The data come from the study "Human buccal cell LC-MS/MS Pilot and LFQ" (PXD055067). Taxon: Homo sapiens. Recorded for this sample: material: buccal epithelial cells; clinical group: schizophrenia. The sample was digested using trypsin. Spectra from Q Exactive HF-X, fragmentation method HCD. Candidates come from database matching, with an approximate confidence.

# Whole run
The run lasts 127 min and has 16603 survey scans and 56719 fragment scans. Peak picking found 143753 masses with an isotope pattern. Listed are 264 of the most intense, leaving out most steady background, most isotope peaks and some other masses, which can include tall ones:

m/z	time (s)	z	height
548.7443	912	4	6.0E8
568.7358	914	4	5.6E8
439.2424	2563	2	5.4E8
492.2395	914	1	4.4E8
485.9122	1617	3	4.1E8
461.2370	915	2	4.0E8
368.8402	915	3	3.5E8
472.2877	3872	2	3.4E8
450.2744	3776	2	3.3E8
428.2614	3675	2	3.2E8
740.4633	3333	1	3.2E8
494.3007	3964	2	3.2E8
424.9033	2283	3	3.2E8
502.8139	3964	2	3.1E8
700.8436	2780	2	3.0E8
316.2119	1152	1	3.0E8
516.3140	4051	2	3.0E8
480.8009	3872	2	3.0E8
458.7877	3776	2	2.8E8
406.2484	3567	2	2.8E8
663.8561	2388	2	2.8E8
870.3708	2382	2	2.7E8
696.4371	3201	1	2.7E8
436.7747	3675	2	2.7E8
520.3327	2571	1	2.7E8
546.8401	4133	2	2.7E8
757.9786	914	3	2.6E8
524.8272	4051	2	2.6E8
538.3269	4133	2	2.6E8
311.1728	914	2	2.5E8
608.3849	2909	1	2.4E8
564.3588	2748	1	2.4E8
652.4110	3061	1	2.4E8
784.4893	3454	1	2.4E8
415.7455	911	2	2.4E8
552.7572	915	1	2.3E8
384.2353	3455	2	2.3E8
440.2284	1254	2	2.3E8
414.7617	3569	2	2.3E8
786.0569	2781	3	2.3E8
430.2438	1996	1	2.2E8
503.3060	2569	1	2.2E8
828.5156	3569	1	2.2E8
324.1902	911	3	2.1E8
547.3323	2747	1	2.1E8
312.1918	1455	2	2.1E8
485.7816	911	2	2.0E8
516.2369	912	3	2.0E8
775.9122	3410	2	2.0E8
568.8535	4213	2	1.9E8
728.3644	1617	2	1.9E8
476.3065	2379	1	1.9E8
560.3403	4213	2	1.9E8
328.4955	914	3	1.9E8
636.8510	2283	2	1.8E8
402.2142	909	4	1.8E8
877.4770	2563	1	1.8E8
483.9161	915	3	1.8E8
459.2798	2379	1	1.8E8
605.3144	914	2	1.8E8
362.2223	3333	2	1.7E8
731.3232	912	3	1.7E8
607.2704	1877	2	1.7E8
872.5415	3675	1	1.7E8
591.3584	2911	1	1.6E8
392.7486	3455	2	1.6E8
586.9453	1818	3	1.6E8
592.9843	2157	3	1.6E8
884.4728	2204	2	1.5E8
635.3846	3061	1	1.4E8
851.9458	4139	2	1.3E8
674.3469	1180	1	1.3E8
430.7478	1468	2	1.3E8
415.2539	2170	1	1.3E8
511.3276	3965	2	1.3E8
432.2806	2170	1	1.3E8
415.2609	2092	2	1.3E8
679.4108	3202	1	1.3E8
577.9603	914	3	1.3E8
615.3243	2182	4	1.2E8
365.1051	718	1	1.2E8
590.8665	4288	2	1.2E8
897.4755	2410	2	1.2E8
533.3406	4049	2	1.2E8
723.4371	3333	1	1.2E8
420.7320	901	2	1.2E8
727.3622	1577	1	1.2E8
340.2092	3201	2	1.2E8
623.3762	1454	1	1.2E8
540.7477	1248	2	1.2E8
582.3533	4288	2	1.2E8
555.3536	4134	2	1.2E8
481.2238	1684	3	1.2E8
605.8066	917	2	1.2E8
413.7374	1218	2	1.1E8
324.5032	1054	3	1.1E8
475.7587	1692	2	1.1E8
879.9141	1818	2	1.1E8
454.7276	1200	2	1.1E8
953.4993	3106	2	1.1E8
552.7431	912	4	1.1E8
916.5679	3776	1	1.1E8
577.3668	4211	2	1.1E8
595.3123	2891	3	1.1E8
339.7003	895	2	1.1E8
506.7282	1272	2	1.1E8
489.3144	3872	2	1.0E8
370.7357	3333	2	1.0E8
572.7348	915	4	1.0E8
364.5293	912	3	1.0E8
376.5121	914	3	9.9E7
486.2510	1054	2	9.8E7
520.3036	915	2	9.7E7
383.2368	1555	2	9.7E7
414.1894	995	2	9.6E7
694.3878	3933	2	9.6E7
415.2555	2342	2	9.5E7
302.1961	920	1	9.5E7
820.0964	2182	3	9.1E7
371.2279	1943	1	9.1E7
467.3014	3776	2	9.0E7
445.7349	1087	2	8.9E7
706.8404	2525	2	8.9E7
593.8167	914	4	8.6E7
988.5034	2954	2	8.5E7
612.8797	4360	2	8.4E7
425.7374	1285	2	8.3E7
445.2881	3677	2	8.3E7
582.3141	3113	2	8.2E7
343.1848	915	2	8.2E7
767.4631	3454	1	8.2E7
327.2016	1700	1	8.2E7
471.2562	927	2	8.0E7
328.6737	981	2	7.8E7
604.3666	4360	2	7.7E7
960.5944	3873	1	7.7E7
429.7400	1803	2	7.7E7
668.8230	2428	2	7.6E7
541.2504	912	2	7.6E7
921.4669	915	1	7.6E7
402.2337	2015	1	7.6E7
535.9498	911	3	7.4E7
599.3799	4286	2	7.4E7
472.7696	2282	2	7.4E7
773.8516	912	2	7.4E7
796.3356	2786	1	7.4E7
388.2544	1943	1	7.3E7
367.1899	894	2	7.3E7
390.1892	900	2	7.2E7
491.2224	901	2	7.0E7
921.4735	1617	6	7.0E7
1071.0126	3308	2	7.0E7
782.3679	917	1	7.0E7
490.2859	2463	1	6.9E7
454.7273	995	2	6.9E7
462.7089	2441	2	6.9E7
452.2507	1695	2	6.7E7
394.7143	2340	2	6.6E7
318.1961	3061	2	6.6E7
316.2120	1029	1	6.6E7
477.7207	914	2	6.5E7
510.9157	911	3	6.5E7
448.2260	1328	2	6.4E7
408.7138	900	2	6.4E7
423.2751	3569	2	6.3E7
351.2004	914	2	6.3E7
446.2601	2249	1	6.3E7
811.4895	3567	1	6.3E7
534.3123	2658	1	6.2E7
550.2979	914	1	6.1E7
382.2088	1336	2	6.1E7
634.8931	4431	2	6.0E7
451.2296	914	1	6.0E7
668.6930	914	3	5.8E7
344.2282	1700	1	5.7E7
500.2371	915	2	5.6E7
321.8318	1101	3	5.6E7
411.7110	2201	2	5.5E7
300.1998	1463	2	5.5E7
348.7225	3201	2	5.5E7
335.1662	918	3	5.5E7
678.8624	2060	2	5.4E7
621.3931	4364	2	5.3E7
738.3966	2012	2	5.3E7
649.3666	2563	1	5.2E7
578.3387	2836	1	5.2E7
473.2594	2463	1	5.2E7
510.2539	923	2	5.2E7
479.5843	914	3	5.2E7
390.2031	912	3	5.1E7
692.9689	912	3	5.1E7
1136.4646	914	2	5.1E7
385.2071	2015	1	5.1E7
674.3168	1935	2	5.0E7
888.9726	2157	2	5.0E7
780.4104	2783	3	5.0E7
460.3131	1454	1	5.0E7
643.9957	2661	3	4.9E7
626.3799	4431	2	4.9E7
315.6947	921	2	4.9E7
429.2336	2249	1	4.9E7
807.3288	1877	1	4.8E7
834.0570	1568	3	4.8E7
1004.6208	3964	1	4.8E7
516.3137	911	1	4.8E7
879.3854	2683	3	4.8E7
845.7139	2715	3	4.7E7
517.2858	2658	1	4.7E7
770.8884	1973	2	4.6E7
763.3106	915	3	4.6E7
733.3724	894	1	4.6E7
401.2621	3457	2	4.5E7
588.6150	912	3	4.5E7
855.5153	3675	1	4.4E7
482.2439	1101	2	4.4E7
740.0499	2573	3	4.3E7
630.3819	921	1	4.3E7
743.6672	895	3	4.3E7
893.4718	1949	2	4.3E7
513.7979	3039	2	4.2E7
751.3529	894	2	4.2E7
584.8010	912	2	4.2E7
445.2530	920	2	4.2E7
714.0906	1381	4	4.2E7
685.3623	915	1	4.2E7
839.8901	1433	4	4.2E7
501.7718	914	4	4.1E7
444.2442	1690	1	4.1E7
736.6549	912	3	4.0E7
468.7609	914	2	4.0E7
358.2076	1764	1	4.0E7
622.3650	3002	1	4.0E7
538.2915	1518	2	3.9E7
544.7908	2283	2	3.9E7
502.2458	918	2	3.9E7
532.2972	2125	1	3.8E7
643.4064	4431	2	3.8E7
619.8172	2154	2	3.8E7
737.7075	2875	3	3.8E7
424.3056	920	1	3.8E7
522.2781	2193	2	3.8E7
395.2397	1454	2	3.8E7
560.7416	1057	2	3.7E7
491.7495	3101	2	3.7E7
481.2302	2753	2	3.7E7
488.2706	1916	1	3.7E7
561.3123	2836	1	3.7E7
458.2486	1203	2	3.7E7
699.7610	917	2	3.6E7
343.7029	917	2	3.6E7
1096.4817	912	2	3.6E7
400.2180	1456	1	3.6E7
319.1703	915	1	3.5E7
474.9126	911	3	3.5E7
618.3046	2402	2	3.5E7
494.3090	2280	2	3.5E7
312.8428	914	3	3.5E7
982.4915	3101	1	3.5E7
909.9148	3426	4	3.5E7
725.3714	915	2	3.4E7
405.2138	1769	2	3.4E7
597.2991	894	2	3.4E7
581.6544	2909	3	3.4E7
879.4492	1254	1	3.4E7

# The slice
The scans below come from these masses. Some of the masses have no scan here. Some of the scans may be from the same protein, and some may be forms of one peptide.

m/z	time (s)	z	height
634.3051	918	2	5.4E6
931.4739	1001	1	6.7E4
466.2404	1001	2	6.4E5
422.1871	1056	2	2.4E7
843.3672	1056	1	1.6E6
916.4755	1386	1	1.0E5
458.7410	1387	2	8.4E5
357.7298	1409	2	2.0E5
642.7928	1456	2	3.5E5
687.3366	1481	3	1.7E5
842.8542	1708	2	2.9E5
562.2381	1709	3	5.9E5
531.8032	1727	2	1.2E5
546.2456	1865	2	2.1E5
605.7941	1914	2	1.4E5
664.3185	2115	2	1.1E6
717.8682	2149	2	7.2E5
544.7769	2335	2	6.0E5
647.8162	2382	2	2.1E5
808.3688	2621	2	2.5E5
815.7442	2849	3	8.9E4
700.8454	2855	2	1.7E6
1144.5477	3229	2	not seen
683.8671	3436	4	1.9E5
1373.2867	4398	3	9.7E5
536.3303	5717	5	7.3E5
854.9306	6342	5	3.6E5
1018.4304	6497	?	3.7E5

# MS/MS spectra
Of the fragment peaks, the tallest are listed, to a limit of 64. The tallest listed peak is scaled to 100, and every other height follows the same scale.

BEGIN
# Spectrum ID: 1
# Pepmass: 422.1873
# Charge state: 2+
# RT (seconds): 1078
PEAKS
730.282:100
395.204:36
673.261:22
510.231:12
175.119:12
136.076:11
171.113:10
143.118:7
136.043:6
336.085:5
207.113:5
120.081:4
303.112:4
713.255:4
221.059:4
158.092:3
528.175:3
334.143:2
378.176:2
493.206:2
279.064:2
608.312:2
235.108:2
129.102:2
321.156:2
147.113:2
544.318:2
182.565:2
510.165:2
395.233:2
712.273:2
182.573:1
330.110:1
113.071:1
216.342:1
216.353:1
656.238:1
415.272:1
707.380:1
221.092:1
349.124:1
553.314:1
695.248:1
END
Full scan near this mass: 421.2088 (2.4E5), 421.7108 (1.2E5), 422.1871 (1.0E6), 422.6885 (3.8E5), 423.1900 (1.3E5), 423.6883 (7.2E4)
Putative peptide: LGM(diox)DGYR [0.90]
Source protein: Lysozyme C (LYZ, P61626)
Peaks accounted for: 136.076 is Y immonium | 143.118 is a2 | 158.092 is y1-NH3 | 171.113 is b2 | 175.119 is y1 | 221.059 is internal GM(diox) | 221.092 is internal GY | 279.064 is internal M(diox)D | 321.156 is y2-NH3 | 334.143 is b3 | 336.085 is internal GM(diox)D | 378.176 is y3-NH3 | 395.204 is y3 | 493.206 is y4-NH3 | 510.231 is y4 | 656.238 is y5-NH3 | 673.261 is y5 | 712.273 is y6-H2O | 713.255 is y6-NH3 | 730.282 is y6

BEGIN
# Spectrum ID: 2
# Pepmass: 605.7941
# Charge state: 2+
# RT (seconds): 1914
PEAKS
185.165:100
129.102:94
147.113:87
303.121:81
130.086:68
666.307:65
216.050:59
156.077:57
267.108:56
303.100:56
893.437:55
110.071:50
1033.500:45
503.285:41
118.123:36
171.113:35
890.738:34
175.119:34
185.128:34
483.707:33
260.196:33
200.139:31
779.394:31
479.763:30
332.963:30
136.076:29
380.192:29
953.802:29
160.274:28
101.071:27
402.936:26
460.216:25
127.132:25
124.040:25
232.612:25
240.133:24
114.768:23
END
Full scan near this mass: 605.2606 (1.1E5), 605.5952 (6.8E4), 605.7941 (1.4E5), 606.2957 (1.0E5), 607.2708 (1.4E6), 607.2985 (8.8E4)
Putative peptide: LGM(ox)NLM(diox)NELK [0.90]
Source protein: Tumor protein D53 (TPD52L1, Q16890)
Peaks accounted for: 129.102 is y1-H2O | 130.086 is y1-NH3 | 147.113 is y1 | 171.113 is b2 | 260.196 is y2 | 503.285 is y4 | 666.307 is y5 | 779.394 is y6 | 893.437 is y7 | 1033.500 is y9-CH4SO

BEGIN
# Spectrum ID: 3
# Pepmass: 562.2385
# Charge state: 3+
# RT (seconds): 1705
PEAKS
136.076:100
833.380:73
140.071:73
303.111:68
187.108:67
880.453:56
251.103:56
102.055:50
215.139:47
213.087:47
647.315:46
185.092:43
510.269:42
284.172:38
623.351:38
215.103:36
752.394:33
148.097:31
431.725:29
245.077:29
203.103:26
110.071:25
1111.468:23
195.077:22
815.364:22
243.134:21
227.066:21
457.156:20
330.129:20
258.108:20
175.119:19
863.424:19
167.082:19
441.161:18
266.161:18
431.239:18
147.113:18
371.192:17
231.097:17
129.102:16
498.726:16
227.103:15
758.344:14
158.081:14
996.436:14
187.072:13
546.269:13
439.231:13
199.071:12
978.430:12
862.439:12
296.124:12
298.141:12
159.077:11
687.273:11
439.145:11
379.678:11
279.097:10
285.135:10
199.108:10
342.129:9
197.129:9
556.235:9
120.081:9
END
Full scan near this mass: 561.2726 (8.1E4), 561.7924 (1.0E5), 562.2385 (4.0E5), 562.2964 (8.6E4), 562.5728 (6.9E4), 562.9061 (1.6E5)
Putative peptide: ETEDVDYGETDFHK [0.99]
Source protein: Transmembrane protein 40 (TMEM40, Q8WWA1)
Peaks accounted for: 102.055 is a1 | 110.071 is H immonium | 120.081 is F immonium | 129.102 is y1-H2O | 136.076 is Y immonium | 147.113 is y1 | 203.103 is a2 | 213.087 is b2-H2O | 231.097 is b2 | 266.161 is y2-H2O | 284.172 is y2 | 330.129 is internal DVD | 342.129 is b3-H2O | 379.678 is y6-H2O^2 | 431.239 is y3 | 457.156 is b4-H2O | 498.726 is y8^2 | 546.269 is y4 | 556.235 is y9^2 | 647.315 is y5 | 758.344 is y6-H2O | 815.364 is y7-H2O | 833.380 is y7 | 978.430 is y8-H2O | 996.436 is y8 | 1111.468 is y9
Looks chimeric with: LEQEIATYR (2+, m/z 561.79): 175.119 is y1 | 243.134 is b2 | 371.192 is b3 | 439.231 is y3 | 510.269 is y4 | 623.351 is y5 | 752.394 is y6 | 880.453 is y7

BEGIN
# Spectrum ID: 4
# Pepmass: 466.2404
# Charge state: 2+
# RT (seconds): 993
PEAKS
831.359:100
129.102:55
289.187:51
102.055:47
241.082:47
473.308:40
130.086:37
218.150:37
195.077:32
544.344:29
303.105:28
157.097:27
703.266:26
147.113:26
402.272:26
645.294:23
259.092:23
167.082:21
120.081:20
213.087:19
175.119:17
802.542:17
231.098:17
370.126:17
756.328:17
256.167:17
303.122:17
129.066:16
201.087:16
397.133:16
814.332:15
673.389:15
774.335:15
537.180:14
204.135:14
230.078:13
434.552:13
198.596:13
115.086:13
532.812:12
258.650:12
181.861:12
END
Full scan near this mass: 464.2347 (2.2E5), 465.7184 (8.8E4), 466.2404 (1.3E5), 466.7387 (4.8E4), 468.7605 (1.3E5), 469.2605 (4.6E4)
Putative peptide: EEEAALAAK [0.99]
Source protein: Periplakin (PPL, O60437)
Peaks accounted for: 102.055 is a1 | 129.102 is y1-H2O | 130.086 is y1-NH3 | 147.113 is y1 | 218.150 is y2 | 231.098 is a2 | 241.082 is b2-H2O | 256.167 is internal AAL | 259.092 is b2 | 289.187 is y3 | 370.126 is b3-H2O | 402.272 is y4 | 473.308 is y5 | 544.344 is y6 | 673.389 is y7

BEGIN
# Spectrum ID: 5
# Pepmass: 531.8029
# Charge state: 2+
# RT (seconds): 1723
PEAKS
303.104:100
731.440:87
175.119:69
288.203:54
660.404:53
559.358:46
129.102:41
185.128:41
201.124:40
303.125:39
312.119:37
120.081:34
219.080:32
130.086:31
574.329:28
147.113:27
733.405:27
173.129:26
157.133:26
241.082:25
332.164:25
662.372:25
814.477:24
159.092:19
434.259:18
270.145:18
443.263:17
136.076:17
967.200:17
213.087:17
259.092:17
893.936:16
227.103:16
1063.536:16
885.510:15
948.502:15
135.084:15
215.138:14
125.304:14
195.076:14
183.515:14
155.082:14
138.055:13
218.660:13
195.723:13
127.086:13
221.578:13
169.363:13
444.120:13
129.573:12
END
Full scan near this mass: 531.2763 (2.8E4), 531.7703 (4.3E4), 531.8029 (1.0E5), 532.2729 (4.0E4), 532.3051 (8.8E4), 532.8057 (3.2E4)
Putative peptide: IAM(ox)ATVTALR [0.99]
Source protein: Fructose-bisphosphate aldolase A (ALDOA, P04075) (or a close relative)
Peaks accounted for: 157.133 is a2 | 175.119 is y1 | 185.128 is b2 | 288.203 is y2 | 332.164 is b3 | 443.263 is y4-NH3 | 559.358 is y5 | 660.404 is y6 | 731.440 is y7 | 814.477 is y8-CH4SO | 885.510 is y9-CH4SO

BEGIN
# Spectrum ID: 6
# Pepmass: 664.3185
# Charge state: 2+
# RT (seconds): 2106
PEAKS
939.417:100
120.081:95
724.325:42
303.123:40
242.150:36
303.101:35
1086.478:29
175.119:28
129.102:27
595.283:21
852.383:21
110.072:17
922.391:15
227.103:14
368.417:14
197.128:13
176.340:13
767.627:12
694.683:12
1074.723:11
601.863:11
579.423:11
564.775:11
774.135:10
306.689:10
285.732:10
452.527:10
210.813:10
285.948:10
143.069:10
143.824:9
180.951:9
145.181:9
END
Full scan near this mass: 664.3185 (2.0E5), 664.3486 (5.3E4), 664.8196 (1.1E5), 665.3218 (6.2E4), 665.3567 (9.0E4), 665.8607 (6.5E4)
Putative peptide: AGLFSQEQYER [0.99]
Source protein: Transmembrane protein 40 (TMEM40, Q8WWA1)
Peaks accounted for: 120.081 is F immonium | 175.119 is y1 | 242.150 is b3 | 595.283 is y4 | 724.325 is y5 | 852.383 is y6 | 922.391 is y7-NH3 | 939.417 is y7 | 1086.478 is y8

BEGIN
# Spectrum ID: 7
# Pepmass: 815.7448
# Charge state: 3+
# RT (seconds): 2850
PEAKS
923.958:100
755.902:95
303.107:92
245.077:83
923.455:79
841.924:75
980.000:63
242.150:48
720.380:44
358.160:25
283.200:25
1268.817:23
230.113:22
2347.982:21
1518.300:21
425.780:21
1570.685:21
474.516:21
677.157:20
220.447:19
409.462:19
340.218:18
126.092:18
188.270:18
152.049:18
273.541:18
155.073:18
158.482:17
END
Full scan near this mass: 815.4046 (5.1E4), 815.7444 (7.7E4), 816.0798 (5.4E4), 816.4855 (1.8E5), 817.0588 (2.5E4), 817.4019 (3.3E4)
Putative peptide: DELQLYGDAPGEVVPSGESGLRR with an M+1 precursor [0.90]
Source protein: Transmembrane protein 40 (TMEM40, Q8WWA1)
Peaks accounted for: 242.150 is internal LQ | 245.077 is b2 | 358.160 is b3 | 720.380 is y14^2 | 755.902 is y15^2 | 841.924 is y17^2 | 923.455 is y18^2 | 923.958 is y18^2 isotope | 980.000 is y19^2

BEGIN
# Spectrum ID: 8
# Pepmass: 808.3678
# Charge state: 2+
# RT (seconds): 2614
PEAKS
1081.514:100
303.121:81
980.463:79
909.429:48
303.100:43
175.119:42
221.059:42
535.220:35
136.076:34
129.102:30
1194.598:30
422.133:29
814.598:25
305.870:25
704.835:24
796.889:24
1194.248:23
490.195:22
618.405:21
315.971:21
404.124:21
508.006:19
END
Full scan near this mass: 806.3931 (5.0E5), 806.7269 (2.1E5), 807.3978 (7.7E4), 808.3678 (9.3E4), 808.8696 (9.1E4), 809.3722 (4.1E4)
Putative peptide: M(diox)GSNLTASEEEFLR [0.40]; or something unlisted [0.60]
Source protein: Beta-catenin-interacting protein 1 (CTNNBIP1, Q9NSA3), if the peptide is right
Peaks accounted for: 175.119 is y1 | 221.059 is b2 | 404.124 is b4-H2O | 422.133 is b4 | 535.220 is b5 | 909.429 is y7 | 980.463 is y8 | 1081.514 is y9 | 1194.598 is y10

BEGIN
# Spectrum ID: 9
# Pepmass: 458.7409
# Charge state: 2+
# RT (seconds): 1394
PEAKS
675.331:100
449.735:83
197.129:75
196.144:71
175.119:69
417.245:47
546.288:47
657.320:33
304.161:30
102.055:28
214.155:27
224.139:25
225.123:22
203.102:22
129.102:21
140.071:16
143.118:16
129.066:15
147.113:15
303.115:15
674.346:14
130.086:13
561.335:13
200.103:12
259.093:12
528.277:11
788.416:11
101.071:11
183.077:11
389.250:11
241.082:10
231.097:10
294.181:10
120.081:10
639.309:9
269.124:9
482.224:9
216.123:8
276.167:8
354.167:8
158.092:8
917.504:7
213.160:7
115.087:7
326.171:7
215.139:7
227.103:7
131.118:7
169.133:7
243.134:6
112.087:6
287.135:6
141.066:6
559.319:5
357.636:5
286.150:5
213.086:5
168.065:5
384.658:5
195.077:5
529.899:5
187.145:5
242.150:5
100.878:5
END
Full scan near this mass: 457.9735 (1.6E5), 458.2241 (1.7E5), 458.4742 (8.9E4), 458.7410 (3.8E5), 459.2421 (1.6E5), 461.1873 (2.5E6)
Putative peptide: QLEELER [0.99]
Source protein: Periplakin (PPL, O60437) (or a close relative)
Peaks accounted for: 101.071 is a1 | 102.055 is E immonium | 112.087 is R-NH3 immonium | 158.092 is y1-NH3 | 175.119 is y1 | 214.155 is a2 | 215.139 is internal LE-CO | 224.139 is b2-H2O | 225.123 is b2-NH3 | 231.097 is internal EE-CO | 241.082 is internal EE-H2O | 242.150 is b2 | 243.134 is internal LE | 259.093 is internal EE | 286.150 is y2-H2O | 287.135 is y2-NH3 | 304.161 is y2 | 354.167 is b3-NH3 | 417.245 is y3 | 449.735 is prec-H2O^2 | 482.224 is b4-H2O | 528.277 is y4-H2O | 546.288 is y4 | 657.320 is y5-H2O | 675.331 is y5 | 788.416 is y6

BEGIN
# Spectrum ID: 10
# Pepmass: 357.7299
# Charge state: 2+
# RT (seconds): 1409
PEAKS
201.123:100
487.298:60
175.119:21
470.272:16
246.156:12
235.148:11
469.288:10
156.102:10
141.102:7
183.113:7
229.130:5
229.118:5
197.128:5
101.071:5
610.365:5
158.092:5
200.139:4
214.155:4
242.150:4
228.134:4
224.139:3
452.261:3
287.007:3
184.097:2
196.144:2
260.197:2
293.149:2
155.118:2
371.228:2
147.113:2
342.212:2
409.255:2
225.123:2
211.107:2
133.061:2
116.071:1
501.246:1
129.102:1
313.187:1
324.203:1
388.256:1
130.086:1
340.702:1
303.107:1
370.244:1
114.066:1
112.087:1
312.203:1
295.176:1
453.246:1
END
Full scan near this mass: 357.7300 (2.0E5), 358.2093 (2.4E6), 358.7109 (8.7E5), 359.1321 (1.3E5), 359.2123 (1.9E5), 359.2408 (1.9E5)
Putative peptide: no confident match

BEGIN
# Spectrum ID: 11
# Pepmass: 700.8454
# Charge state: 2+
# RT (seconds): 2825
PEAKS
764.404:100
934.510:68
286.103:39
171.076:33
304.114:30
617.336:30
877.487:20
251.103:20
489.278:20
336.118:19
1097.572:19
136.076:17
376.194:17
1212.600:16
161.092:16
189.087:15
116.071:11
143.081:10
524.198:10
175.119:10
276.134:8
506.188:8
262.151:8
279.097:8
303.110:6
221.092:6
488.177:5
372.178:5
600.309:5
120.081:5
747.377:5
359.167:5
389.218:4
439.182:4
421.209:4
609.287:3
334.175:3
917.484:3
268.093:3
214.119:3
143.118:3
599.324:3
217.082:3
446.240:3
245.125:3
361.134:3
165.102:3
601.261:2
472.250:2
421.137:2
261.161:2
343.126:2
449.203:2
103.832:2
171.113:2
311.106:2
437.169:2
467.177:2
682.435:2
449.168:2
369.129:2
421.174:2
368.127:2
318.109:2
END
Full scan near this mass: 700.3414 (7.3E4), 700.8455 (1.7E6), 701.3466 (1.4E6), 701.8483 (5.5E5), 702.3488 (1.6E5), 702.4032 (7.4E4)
Putative peptide: STDYGIFQINSR [0.99]
Source protein: Lysozyme C (LYZ, P61626)
Peaks accounted for: 120.081 is F immonium | 136.076 is Y immonium | 143.118 is internal GI-CO | 161.092 is a2 | 171.076 is b2-H2O | 171.113 is internal GI | 175.119 is y1 | 189.087 is b2 | 217.082 is internal TD | 221.092 is internal YG | 245.125 is y2-NH3 | 251.103 is internal DY-CO | 261.161 is internal IF | 262.151 is y2 | 276.134 is internal FQ | 279.097 is internal DY | 286.103 is b3-H2O | 304.114 is b3 | 334.175 is internal YGI | 336.118 is internal DYG | 359.167 is y3-NH3 | 376.194 is y3 | 389.218 is internal IFQ | 437.169 is internal TDYG | 439.182 is a4 | 446.240 is internal GIFQ | 449.168 is b4-H2O | 449.203 is internal DYGI | 467.177 is b4 | 472.250 is y4-NH3 | 489.278 is y4 | 506.188 is b5-H2O | 524.198 is b5 | 599.324 is y5-H2O | 600.309 is y5-NH3 | 617.336 is y5 | 747.377 is y6-NH3 | 764.404 is y6 | 877.487 is y7 | 917.484 is y8-NH3 | 934.510 is y8 | 1097.572 is y9 | 1212.600 is y10

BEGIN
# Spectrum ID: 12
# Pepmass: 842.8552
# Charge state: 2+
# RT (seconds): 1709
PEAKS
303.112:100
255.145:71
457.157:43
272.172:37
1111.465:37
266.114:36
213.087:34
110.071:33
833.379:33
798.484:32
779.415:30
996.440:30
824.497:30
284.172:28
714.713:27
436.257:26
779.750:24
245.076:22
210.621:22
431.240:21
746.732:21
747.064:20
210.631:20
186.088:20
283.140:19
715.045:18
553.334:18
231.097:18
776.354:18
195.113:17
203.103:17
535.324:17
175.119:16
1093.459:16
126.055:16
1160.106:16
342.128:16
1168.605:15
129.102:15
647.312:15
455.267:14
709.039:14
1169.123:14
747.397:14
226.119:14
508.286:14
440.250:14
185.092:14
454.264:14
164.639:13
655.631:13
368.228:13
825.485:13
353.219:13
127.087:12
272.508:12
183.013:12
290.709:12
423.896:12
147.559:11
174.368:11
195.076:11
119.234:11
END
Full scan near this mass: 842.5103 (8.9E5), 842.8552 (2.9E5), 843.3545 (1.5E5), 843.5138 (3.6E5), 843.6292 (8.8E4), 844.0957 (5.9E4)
Same neutral mass as scan 3, in a different charge state and at about the same time. Recurring here: that scan's b2, y2, y3, y5, y7, y8 and y9.
Putative peptide: ETEDVDYGETDFHK [0.99]
Source protein: Transmembrane protein 40 (TMEM40, Q8WWA1)
Peaks accounted for: 110.071 is H immonium | 129.102 is y1-H2O | 203.103 is a2 | 213.087 is b2-H2O | 231.097 is b2 | 284.172 is y2 | 342.128 is b3-H2O | 431.240 is y3 | 457.157 is b4-H2O | 647.312 is y5 | 776.354 is y6 | 833.379 is y7 | 996.440 is y8 | 1093.459 is y9-H2O | 1111.465 is y9

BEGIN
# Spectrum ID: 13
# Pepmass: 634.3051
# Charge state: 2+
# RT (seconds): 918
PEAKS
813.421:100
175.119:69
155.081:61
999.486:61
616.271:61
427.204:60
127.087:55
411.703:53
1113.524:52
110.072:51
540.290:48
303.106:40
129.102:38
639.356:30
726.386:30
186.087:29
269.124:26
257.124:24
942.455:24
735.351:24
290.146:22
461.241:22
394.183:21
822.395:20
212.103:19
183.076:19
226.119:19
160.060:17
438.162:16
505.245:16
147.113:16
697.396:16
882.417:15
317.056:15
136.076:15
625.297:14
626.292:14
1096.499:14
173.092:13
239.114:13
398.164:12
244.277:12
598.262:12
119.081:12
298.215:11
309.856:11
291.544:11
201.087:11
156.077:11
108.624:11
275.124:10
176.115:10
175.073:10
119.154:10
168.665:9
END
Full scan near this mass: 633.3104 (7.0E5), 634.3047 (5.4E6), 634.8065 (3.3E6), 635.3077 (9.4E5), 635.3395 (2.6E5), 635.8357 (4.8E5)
Putative peptide: GPNGESSVIHDR [0.99]
Source protein: Periplakin (PPL, O60437)
Peaks accounted for: 110.072 is H immonium | 127.087 is a2 | 155.081 is b2 | 175.119 is y1 | 212.103 is internal PN | 269.124 is b3 | 290.146 is y2 | 398.164 is internal PNGE | 427.204 is y3 | 438.162 is b5-NH3 | 540.290 is y4 | 625.297 is prec-H2O^2 | 639.356 is y5 | 726.386 is y6 | 813.421 is y7 | 942.455 is y8 | 999.486 is y9 | 1096.499 is y10-NH3 | 1113.524 is y10

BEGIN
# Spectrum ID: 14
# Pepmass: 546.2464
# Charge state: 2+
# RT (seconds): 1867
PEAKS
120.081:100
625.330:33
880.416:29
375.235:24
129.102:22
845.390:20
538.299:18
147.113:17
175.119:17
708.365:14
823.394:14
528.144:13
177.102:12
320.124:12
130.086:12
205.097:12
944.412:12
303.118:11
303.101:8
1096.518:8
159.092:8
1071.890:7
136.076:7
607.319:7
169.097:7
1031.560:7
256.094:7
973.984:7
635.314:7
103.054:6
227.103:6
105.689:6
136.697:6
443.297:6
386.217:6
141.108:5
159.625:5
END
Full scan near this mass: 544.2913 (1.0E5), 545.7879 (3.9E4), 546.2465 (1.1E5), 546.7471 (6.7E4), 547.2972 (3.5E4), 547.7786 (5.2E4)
Putative peptide: FGDM(ox)SYSIR [0.99]
Source protein: Tumor protein D53 (TPD52L1, Q16890)
Peaks accounted for: 120.081 is F immonium | 136.076 is Y immonium | 175.119 is y1 | 177.102 is a2 | 205.097 is b2 | 320.124 is b3 | 375.235 is y3 | 538.299 is y4 | 607.319 is y5-H2O | 625.330 is y5 | 708.365 is y6-CH4SO | 823.394 is y7-CH4SO | 880.416 is y8-CH4SO | 944.412 is y8

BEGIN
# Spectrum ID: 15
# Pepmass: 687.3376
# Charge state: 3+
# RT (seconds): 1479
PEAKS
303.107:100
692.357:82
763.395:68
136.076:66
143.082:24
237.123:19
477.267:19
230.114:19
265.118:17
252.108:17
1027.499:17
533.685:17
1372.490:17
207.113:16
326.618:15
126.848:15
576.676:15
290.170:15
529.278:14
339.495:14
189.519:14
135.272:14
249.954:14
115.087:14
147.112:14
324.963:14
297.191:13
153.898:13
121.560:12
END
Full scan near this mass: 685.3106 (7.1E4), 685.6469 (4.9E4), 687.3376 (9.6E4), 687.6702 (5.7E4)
Putative peptide: AASLGSSQSSRTYAGGTASATK with an M+1 precursor [0.55]; or AASLGSSQ(deam)SSRTYAGGTASATK [0.35]
The 1 Da shift has two readings: isotope or deamidation.
Source protein: Isoform 5 of Calpastatin (CAST, P20810-5)
Peaks accounted for under the best match: 115.087 is a2 | 136.076 is Y immonium | 143.082 is b2 | 147.112 is y1 | 230.114 is b3 | 237.123 is internal TY-CO | 265.118 is internal TY | 477.267 is y5 | 692.357 is y8 | 763.395 is y9 | 1027.499 is y11

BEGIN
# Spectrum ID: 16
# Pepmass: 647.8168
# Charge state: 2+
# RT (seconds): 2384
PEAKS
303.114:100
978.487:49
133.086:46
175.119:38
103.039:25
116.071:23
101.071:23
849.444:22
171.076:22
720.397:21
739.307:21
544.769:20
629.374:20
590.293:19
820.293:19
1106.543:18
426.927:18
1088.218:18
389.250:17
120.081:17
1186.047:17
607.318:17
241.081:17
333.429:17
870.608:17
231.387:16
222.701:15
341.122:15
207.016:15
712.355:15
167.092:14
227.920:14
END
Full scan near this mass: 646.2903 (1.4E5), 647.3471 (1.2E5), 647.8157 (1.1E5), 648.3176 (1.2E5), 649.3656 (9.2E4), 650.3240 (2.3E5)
Putative peptide: STQEEIW(diox)TLR [0.90]
Source protein: Periplakin (PPL, O60437)
Peaks accounted for: 101.071 is Q immonium | 171.076 is b2-H2O | 175.119 is y1 | 389.250 is y3 | 544.769 is y8-H2O^2 | 590.293 is y4-NH3 | 607.318 is y4 | 720.397 is y5 | 849.444 is y6 | 978.487 is y7 | 1106.543 is y8

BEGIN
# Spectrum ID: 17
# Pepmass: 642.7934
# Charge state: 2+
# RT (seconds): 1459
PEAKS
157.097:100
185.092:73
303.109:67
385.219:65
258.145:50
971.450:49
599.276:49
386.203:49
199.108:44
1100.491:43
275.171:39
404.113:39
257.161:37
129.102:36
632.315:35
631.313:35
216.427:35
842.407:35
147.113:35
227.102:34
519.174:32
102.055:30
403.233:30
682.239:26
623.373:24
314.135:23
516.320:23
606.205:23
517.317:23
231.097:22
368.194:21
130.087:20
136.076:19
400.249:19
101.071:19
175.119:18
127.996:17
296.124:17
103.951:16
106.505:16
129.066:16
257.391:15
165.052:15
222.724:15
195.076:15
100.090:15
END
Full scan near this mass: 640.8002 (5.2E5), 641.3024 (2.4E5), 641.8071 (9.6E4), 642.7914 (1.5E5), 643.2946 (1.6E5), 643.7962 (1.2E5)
Putative peptide: SPEEM(diox)YIQQK [0.90]
Source protein: Beta-catenin-interacting protein 1 (CTNNBIP1, Q9NSA3)
Peaks accounted for: 101.071 is Q immonium | 102.055 is E immonium | 129.102 is y1-H2O | 130.087 is y1-NH3 | 136.076 is Y immonium | 147.113 is y1 | 157.097 is a2 | 185.092 is b2 | 199.108 is internal PE-CO | 227.102 is internal PE | 257.161 is y2-H2O | 258.145 is y2-NH3 | 275.171 is y2 | 296.124 is b3-H2O | 314.135 is b3 | 385.219 is y3-H2O | 386.203 is y3-NH3 | 403.233 is y3 | 519.174 is internal PEEM(diox) | 599.276 is y9^2 | 606.205 is b5 | 682.239 is internal PEEM(diox)Y | 842.407 is y6 | 971.450 is y7 | 1100.491 is y8

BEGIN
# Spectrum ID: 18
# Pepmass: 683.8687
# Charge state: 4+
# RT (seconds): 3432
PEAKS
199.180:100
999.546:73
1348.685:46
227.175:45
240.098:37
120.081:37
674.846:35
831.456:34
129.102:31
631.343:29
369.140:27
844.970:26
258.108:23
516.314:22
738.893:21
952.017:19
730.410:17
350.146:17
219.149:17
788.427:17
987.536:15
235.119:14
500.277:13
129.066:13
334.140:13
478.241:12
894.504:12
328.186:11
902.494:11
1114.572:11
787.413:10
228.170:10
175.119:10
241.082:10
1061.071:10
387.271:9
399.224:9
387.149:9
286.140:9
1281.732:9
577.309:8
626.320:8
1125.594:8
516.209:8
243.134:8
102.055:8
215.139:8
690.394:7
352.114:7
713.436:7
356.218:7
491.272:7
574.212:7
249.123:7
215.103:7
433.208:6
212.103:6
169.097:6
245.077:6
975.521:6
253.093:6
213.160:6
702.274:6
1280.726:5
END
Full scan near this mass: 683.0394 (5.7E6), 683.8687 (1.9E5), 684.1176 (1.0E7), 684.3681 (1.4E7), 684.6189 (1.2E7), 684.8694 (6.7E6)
Putative peptide: unknown
Some peaks fit a peptide that may have been co-isolated: LLEQEFADVIVKPHDPATVDEVLR (4+, m/z 684.12): 175.119 is y1 | 227.175 is b2 | 356.218 is b3 | 387.271 is y3 | 516.314 is y4 | 631.343 is y5 | 730.410 is y6 | 831.456 is y7 | 902.494 is y8 | 999.546 is y9 | 1114.572 is y10 | 1348.685 is y12

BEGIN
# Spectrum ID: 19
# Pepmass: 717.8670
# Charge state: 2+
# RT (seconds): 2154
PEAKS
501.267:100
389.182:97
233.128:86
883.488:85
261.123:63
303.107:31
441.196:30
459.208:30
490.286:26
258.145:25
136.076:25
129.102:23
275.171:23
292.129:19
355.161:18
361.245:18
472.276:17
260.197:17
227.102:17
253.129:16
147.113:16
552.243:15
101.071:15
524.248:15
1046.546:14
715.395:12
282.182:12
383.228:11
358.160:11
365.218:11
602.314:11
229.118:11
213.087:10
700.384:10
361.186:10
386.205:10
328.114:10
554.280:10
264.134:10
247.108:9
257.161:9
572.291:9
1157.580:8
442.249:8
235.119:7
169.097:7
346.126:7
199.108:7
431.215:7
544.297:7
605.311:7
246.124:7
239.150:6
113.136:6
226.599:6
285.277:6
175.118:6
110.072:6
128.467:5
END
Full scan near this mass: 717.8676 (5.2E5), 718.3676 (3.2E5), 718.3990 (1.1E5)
Putative peptide: PYQYPALTPEQK [0.99]
Source protein: Fructose-bisphosphate aldolase A (ALDOA, P04075)
Peaks accounted for: 101.071 is Q immonium | 129.102 is y1-H2O | 136.076 is Y immonium | 147.113 is y1 | 169.097 is internal PA | 199.108 is internal TP | 227.102 is internal PE | 233.128 is a2 | 257.161 is y2-H2O | 258.145 is y2-NH3 | 261.123 is b2 | 264.134 is internal YQ-CO | 275.171 is y2 | 282.182 is internal PAL | 292.129 is internal YQ | 355.161 is internal PEQ | 361.186 is a3 | 383.228 is internal PALT | 386.205 is y3-H2O | 389.182 is b3 | 442.249 is y8^2 | 501.267 is y4 | 524.248 is a4 | 552.243 is b4 | 602.314 is y5 | 715.395 is y6 | 883.488 is y8 | 1046.546 is y9 | 1157.580 is y10-NH3

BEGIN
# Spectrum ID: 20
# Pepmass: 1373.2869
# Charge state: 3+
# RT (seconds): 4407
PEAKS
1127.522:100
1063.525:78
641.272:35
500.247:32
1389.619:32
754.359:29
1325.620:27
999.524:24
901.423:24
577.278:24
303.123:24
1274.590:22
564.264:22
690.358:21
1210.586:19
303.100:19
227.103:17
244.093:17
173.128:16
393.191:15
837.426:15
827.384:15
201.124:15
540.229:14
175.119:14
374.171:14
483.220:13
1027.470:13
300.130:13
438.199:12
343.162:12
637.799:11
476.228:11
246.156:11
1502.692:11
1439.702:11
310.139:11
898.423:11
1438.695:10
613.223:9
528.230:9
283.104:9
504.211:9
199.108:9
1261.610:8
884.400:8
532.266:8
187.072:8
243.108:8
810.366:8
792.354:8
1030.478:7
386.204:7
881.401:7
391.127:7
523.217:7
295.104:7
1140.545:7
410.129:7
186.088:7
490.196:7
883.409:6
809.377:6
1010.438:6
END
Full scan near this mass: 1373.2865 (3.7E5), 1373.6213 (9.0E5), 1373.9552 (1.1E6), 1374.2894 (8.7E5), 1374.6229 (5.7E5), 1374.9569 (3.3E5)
Putative peptide: SLGQNPTEAELQDM(ox)INEVDADGNGTIDFPEFLTMM(diox)AR [0.50]; or SLGQNPTEAELQDM(ox)INEVDADGNGTIDFPEFLTM(diox)MAR [0.35]
Too few site-determining ions to place the modification firmly.
Source protein: Calmodulin-1 (CALM1, P0DP23)
Peaks accounted for under the best match: 173.128 is a2 | 175.119 is y1 | 186.088 is internal GQ | 187.072 is internal DA | 199.108 is internal PT | 201.124 is b2 | 227.103 is internal PE | 243.108 is internal QN | 244.093 is internal QD | 246.156 is y2 | 300.130 is internal GQN | 343.162 is internal NEV | 374.171 is internal FPE | 386.204 is b4 | 391.127 is internal QDM(ox) | 483.220 is b5-NH3 | 490.196 is internal DM(ox)IN | 500.247 is b5 | 504.211 is internal LQDM(ox) | 528.230 is internal PTEAE | 540.229 is y4 | 564.264 is y9^2 | 637.799 is y10^2 | 641.272 is y5 | 754.359 is y6 | 809.377 is b8-H2O | 810.366 is b8-NH3 | 827.384 is b8 | 881.401 is b9-NH3 | 883.409 is y7-H2O | 884.400 is y7-NH3 | 898.423 is b9 | 901.423 is y7 | 1010.438 is b10-NH3 | 1027.470 is b10 | 1030.478 is y8 | 1127.522 is y9 | 1140.545 is b11 | 1274.590 is y10 | 1389.619 is y11 | 1502.692 is y12

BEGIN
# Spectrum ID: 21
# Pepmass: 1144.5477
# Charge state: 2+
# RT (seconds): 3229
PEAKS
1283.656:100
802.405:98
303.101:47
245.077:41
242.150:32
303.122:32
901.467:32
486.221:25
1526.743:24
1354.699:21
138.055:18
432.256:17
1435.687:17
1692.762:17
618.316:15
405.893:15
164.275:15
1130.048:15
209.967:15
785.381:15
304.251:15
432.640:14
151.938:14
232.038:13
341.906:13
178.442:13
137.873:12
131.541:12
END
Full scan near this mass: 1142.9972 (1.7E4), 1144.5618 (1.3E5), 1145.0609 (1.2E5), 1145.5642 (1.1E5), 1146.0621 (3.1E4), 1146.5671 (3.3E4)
Putative peptide: DELQLYGDAPGEVVPSGESGLR [0.90]
Source protein: Transmembrane protein 40 (TMEM40, Q8WWA1)
Peaks accounted for: 242.150 is internal LQ | 245.077 is b2 | 432.256 is y4 | 486.221 is b4 | 618.316 is y6 | 785.381 is y8-NH3 | 802.405 is y8 | 901.467 is y9 | 1283.656 is y13 | 1354.699 is y14 | 1526.743 is y16

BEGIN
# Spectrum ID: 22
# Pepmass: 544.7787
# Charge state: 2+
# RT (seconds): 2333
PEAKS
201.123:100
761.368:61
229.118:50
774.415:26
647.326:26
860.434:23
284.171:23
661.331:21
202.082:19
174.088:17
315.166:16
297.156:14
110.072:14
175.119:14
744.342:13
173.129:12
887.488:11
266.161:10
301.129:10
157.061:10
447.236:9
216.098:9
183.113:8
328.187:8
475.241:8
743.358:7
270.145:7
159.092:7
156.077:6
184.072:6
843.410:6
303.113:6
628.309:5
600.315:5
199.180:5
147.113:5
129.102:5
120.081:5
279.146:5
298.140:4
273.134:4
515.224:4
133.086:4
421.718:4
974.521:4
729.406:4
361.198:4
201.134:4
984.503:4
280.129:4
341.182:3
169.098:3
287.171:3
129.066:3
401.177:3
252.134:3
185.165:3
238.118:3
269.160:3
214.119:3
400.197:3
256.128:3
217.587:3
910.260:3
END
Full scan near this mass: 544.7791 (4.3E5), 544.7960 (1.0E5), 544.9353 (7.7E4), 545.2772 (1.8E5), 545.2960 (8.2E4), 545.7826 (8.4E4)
Putative peptide: DLVNTANWR [0.99]
Source protein: Desmocollin-2 (DSC2, Q02487)
Peaks accounted for: 159.092 is W immonium | 175.119 is y1 | 201.123 is a2 | 214.119 is internal VN | 216.098 is internal NT | 229.118 is b2 | 273.134 is internal NW-CO | 297.156 is internal VNT-H2O | 301.129 is internal NW | 315.166 is internal VNT | 328.187 is b3 | 361.198 is y2 | 401.177 is internal NTAN | 421.718 is y7-H2O^2 | 475.241 is y3 | 647.326 is y5 | 743.358 is y6-H2O | 744.342 is y6-NH3 | 761.368 is y6 | 843.410 is y7-NH3 | 860.434 is y7

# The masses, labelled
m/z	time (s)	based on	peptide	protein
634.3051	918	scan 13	GPNGESSVIHDR	PPL
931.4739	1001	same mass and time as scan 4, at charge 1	EEEAALAAK	PPL
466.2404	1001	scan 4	EEEAALAAK	PPL
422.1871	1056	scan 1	LGM(diox)DGYR	LYZ
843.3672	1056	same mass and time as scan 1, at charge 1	LGM(diox)DGYR	LYZ
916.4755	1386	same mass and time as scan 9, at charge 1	QLEELER	PPL (or a close relative)
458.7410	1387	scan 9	QLEELER	PPL (or a close relative)
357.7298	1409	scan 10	unlabelled	-
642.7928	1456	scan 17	SPEEM(diox)YIQQK	CTNNBIP1
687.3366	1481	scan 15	AASLGSSQSSRTYAGGTASATK with an M+1 precursor (uncertain)	CAST
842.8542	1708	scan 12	ETEDVDYGETDFHK	TMEM40
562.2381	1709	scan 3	ETEDVDYGETDFHK	TMEM40
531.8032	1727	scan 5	IAM(ox)ATVTALR	ALDOA (or a close relative)
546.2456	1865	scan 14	FGDM(ox)SYSIR	TPD52L1
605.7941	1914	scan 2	LGM(ox)NLM(diox)NELK	TPD52L1
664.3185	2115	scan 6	AGLFSQEQYER	TMEM40
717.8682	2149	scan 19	PYQYPALTPEQK	ALDOA
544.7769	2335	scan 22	DLVNTANWR	DSC2
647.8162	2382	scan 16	STQEEIW(diox)TLR	PPL
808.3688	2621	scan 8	M(diox)GSNLTASEEEFLR (only a guess)	CTNNBIP1, if the peptide is right
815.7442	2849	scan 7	DELQLYGDAPGEVVPSGESGLRR with an M+1 precursor	TMEM40
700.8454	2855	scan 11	STDYGIFQINSR	LYZ
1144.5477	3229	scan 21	DELQLYGDAPGEVVPSGESGLR	TMEM40
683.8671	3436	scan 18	unlabelled	-
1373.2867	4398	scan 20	SLGQNPTEAELQDM(ox)INEVDADGNGTIDFPEFLTMM(diox)AR (site uncertain)	CALM1
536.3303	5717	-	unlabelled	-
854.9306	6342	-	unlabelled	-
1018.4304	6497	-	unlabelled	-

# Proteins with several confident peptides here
- Scans 1 and 11: 2 peptides of Lysozyme C (LYZ, P61626). These scans cover residues 33-39 and 69-80 of its 148 residues.
- Scans 2 and 14: 2 peptides of Tumor protein D53 (TPD52L1, Q16890). These scans cover residues 71-80 and 125-133 of its 204 residues.
- Scans 3, 6, 7, 12 and 21: 4 peptides of Transmembrane protein 40 (TMEM40, Q8WWA1). These scans cover residues 19-32, 37-47 and 112-134 of its 233 residues.
- Scans 4, 9, 13 and 16: 4 peptides of Periplakin (PPL, O60437). These scans cover residues 837-845, 915-924, 1402-1408 and 1702-1713 of its 1756 residues. 1 of the peptides could also come from a close relative.
- Scans 5 and 19: 2 peptides of Fructose-bisphosphate aldolase A (ALDOA, P04075). These scans cover residues 2-13 and 249-258 of its 364 residues. 1 of the peptides could also come from a close relative.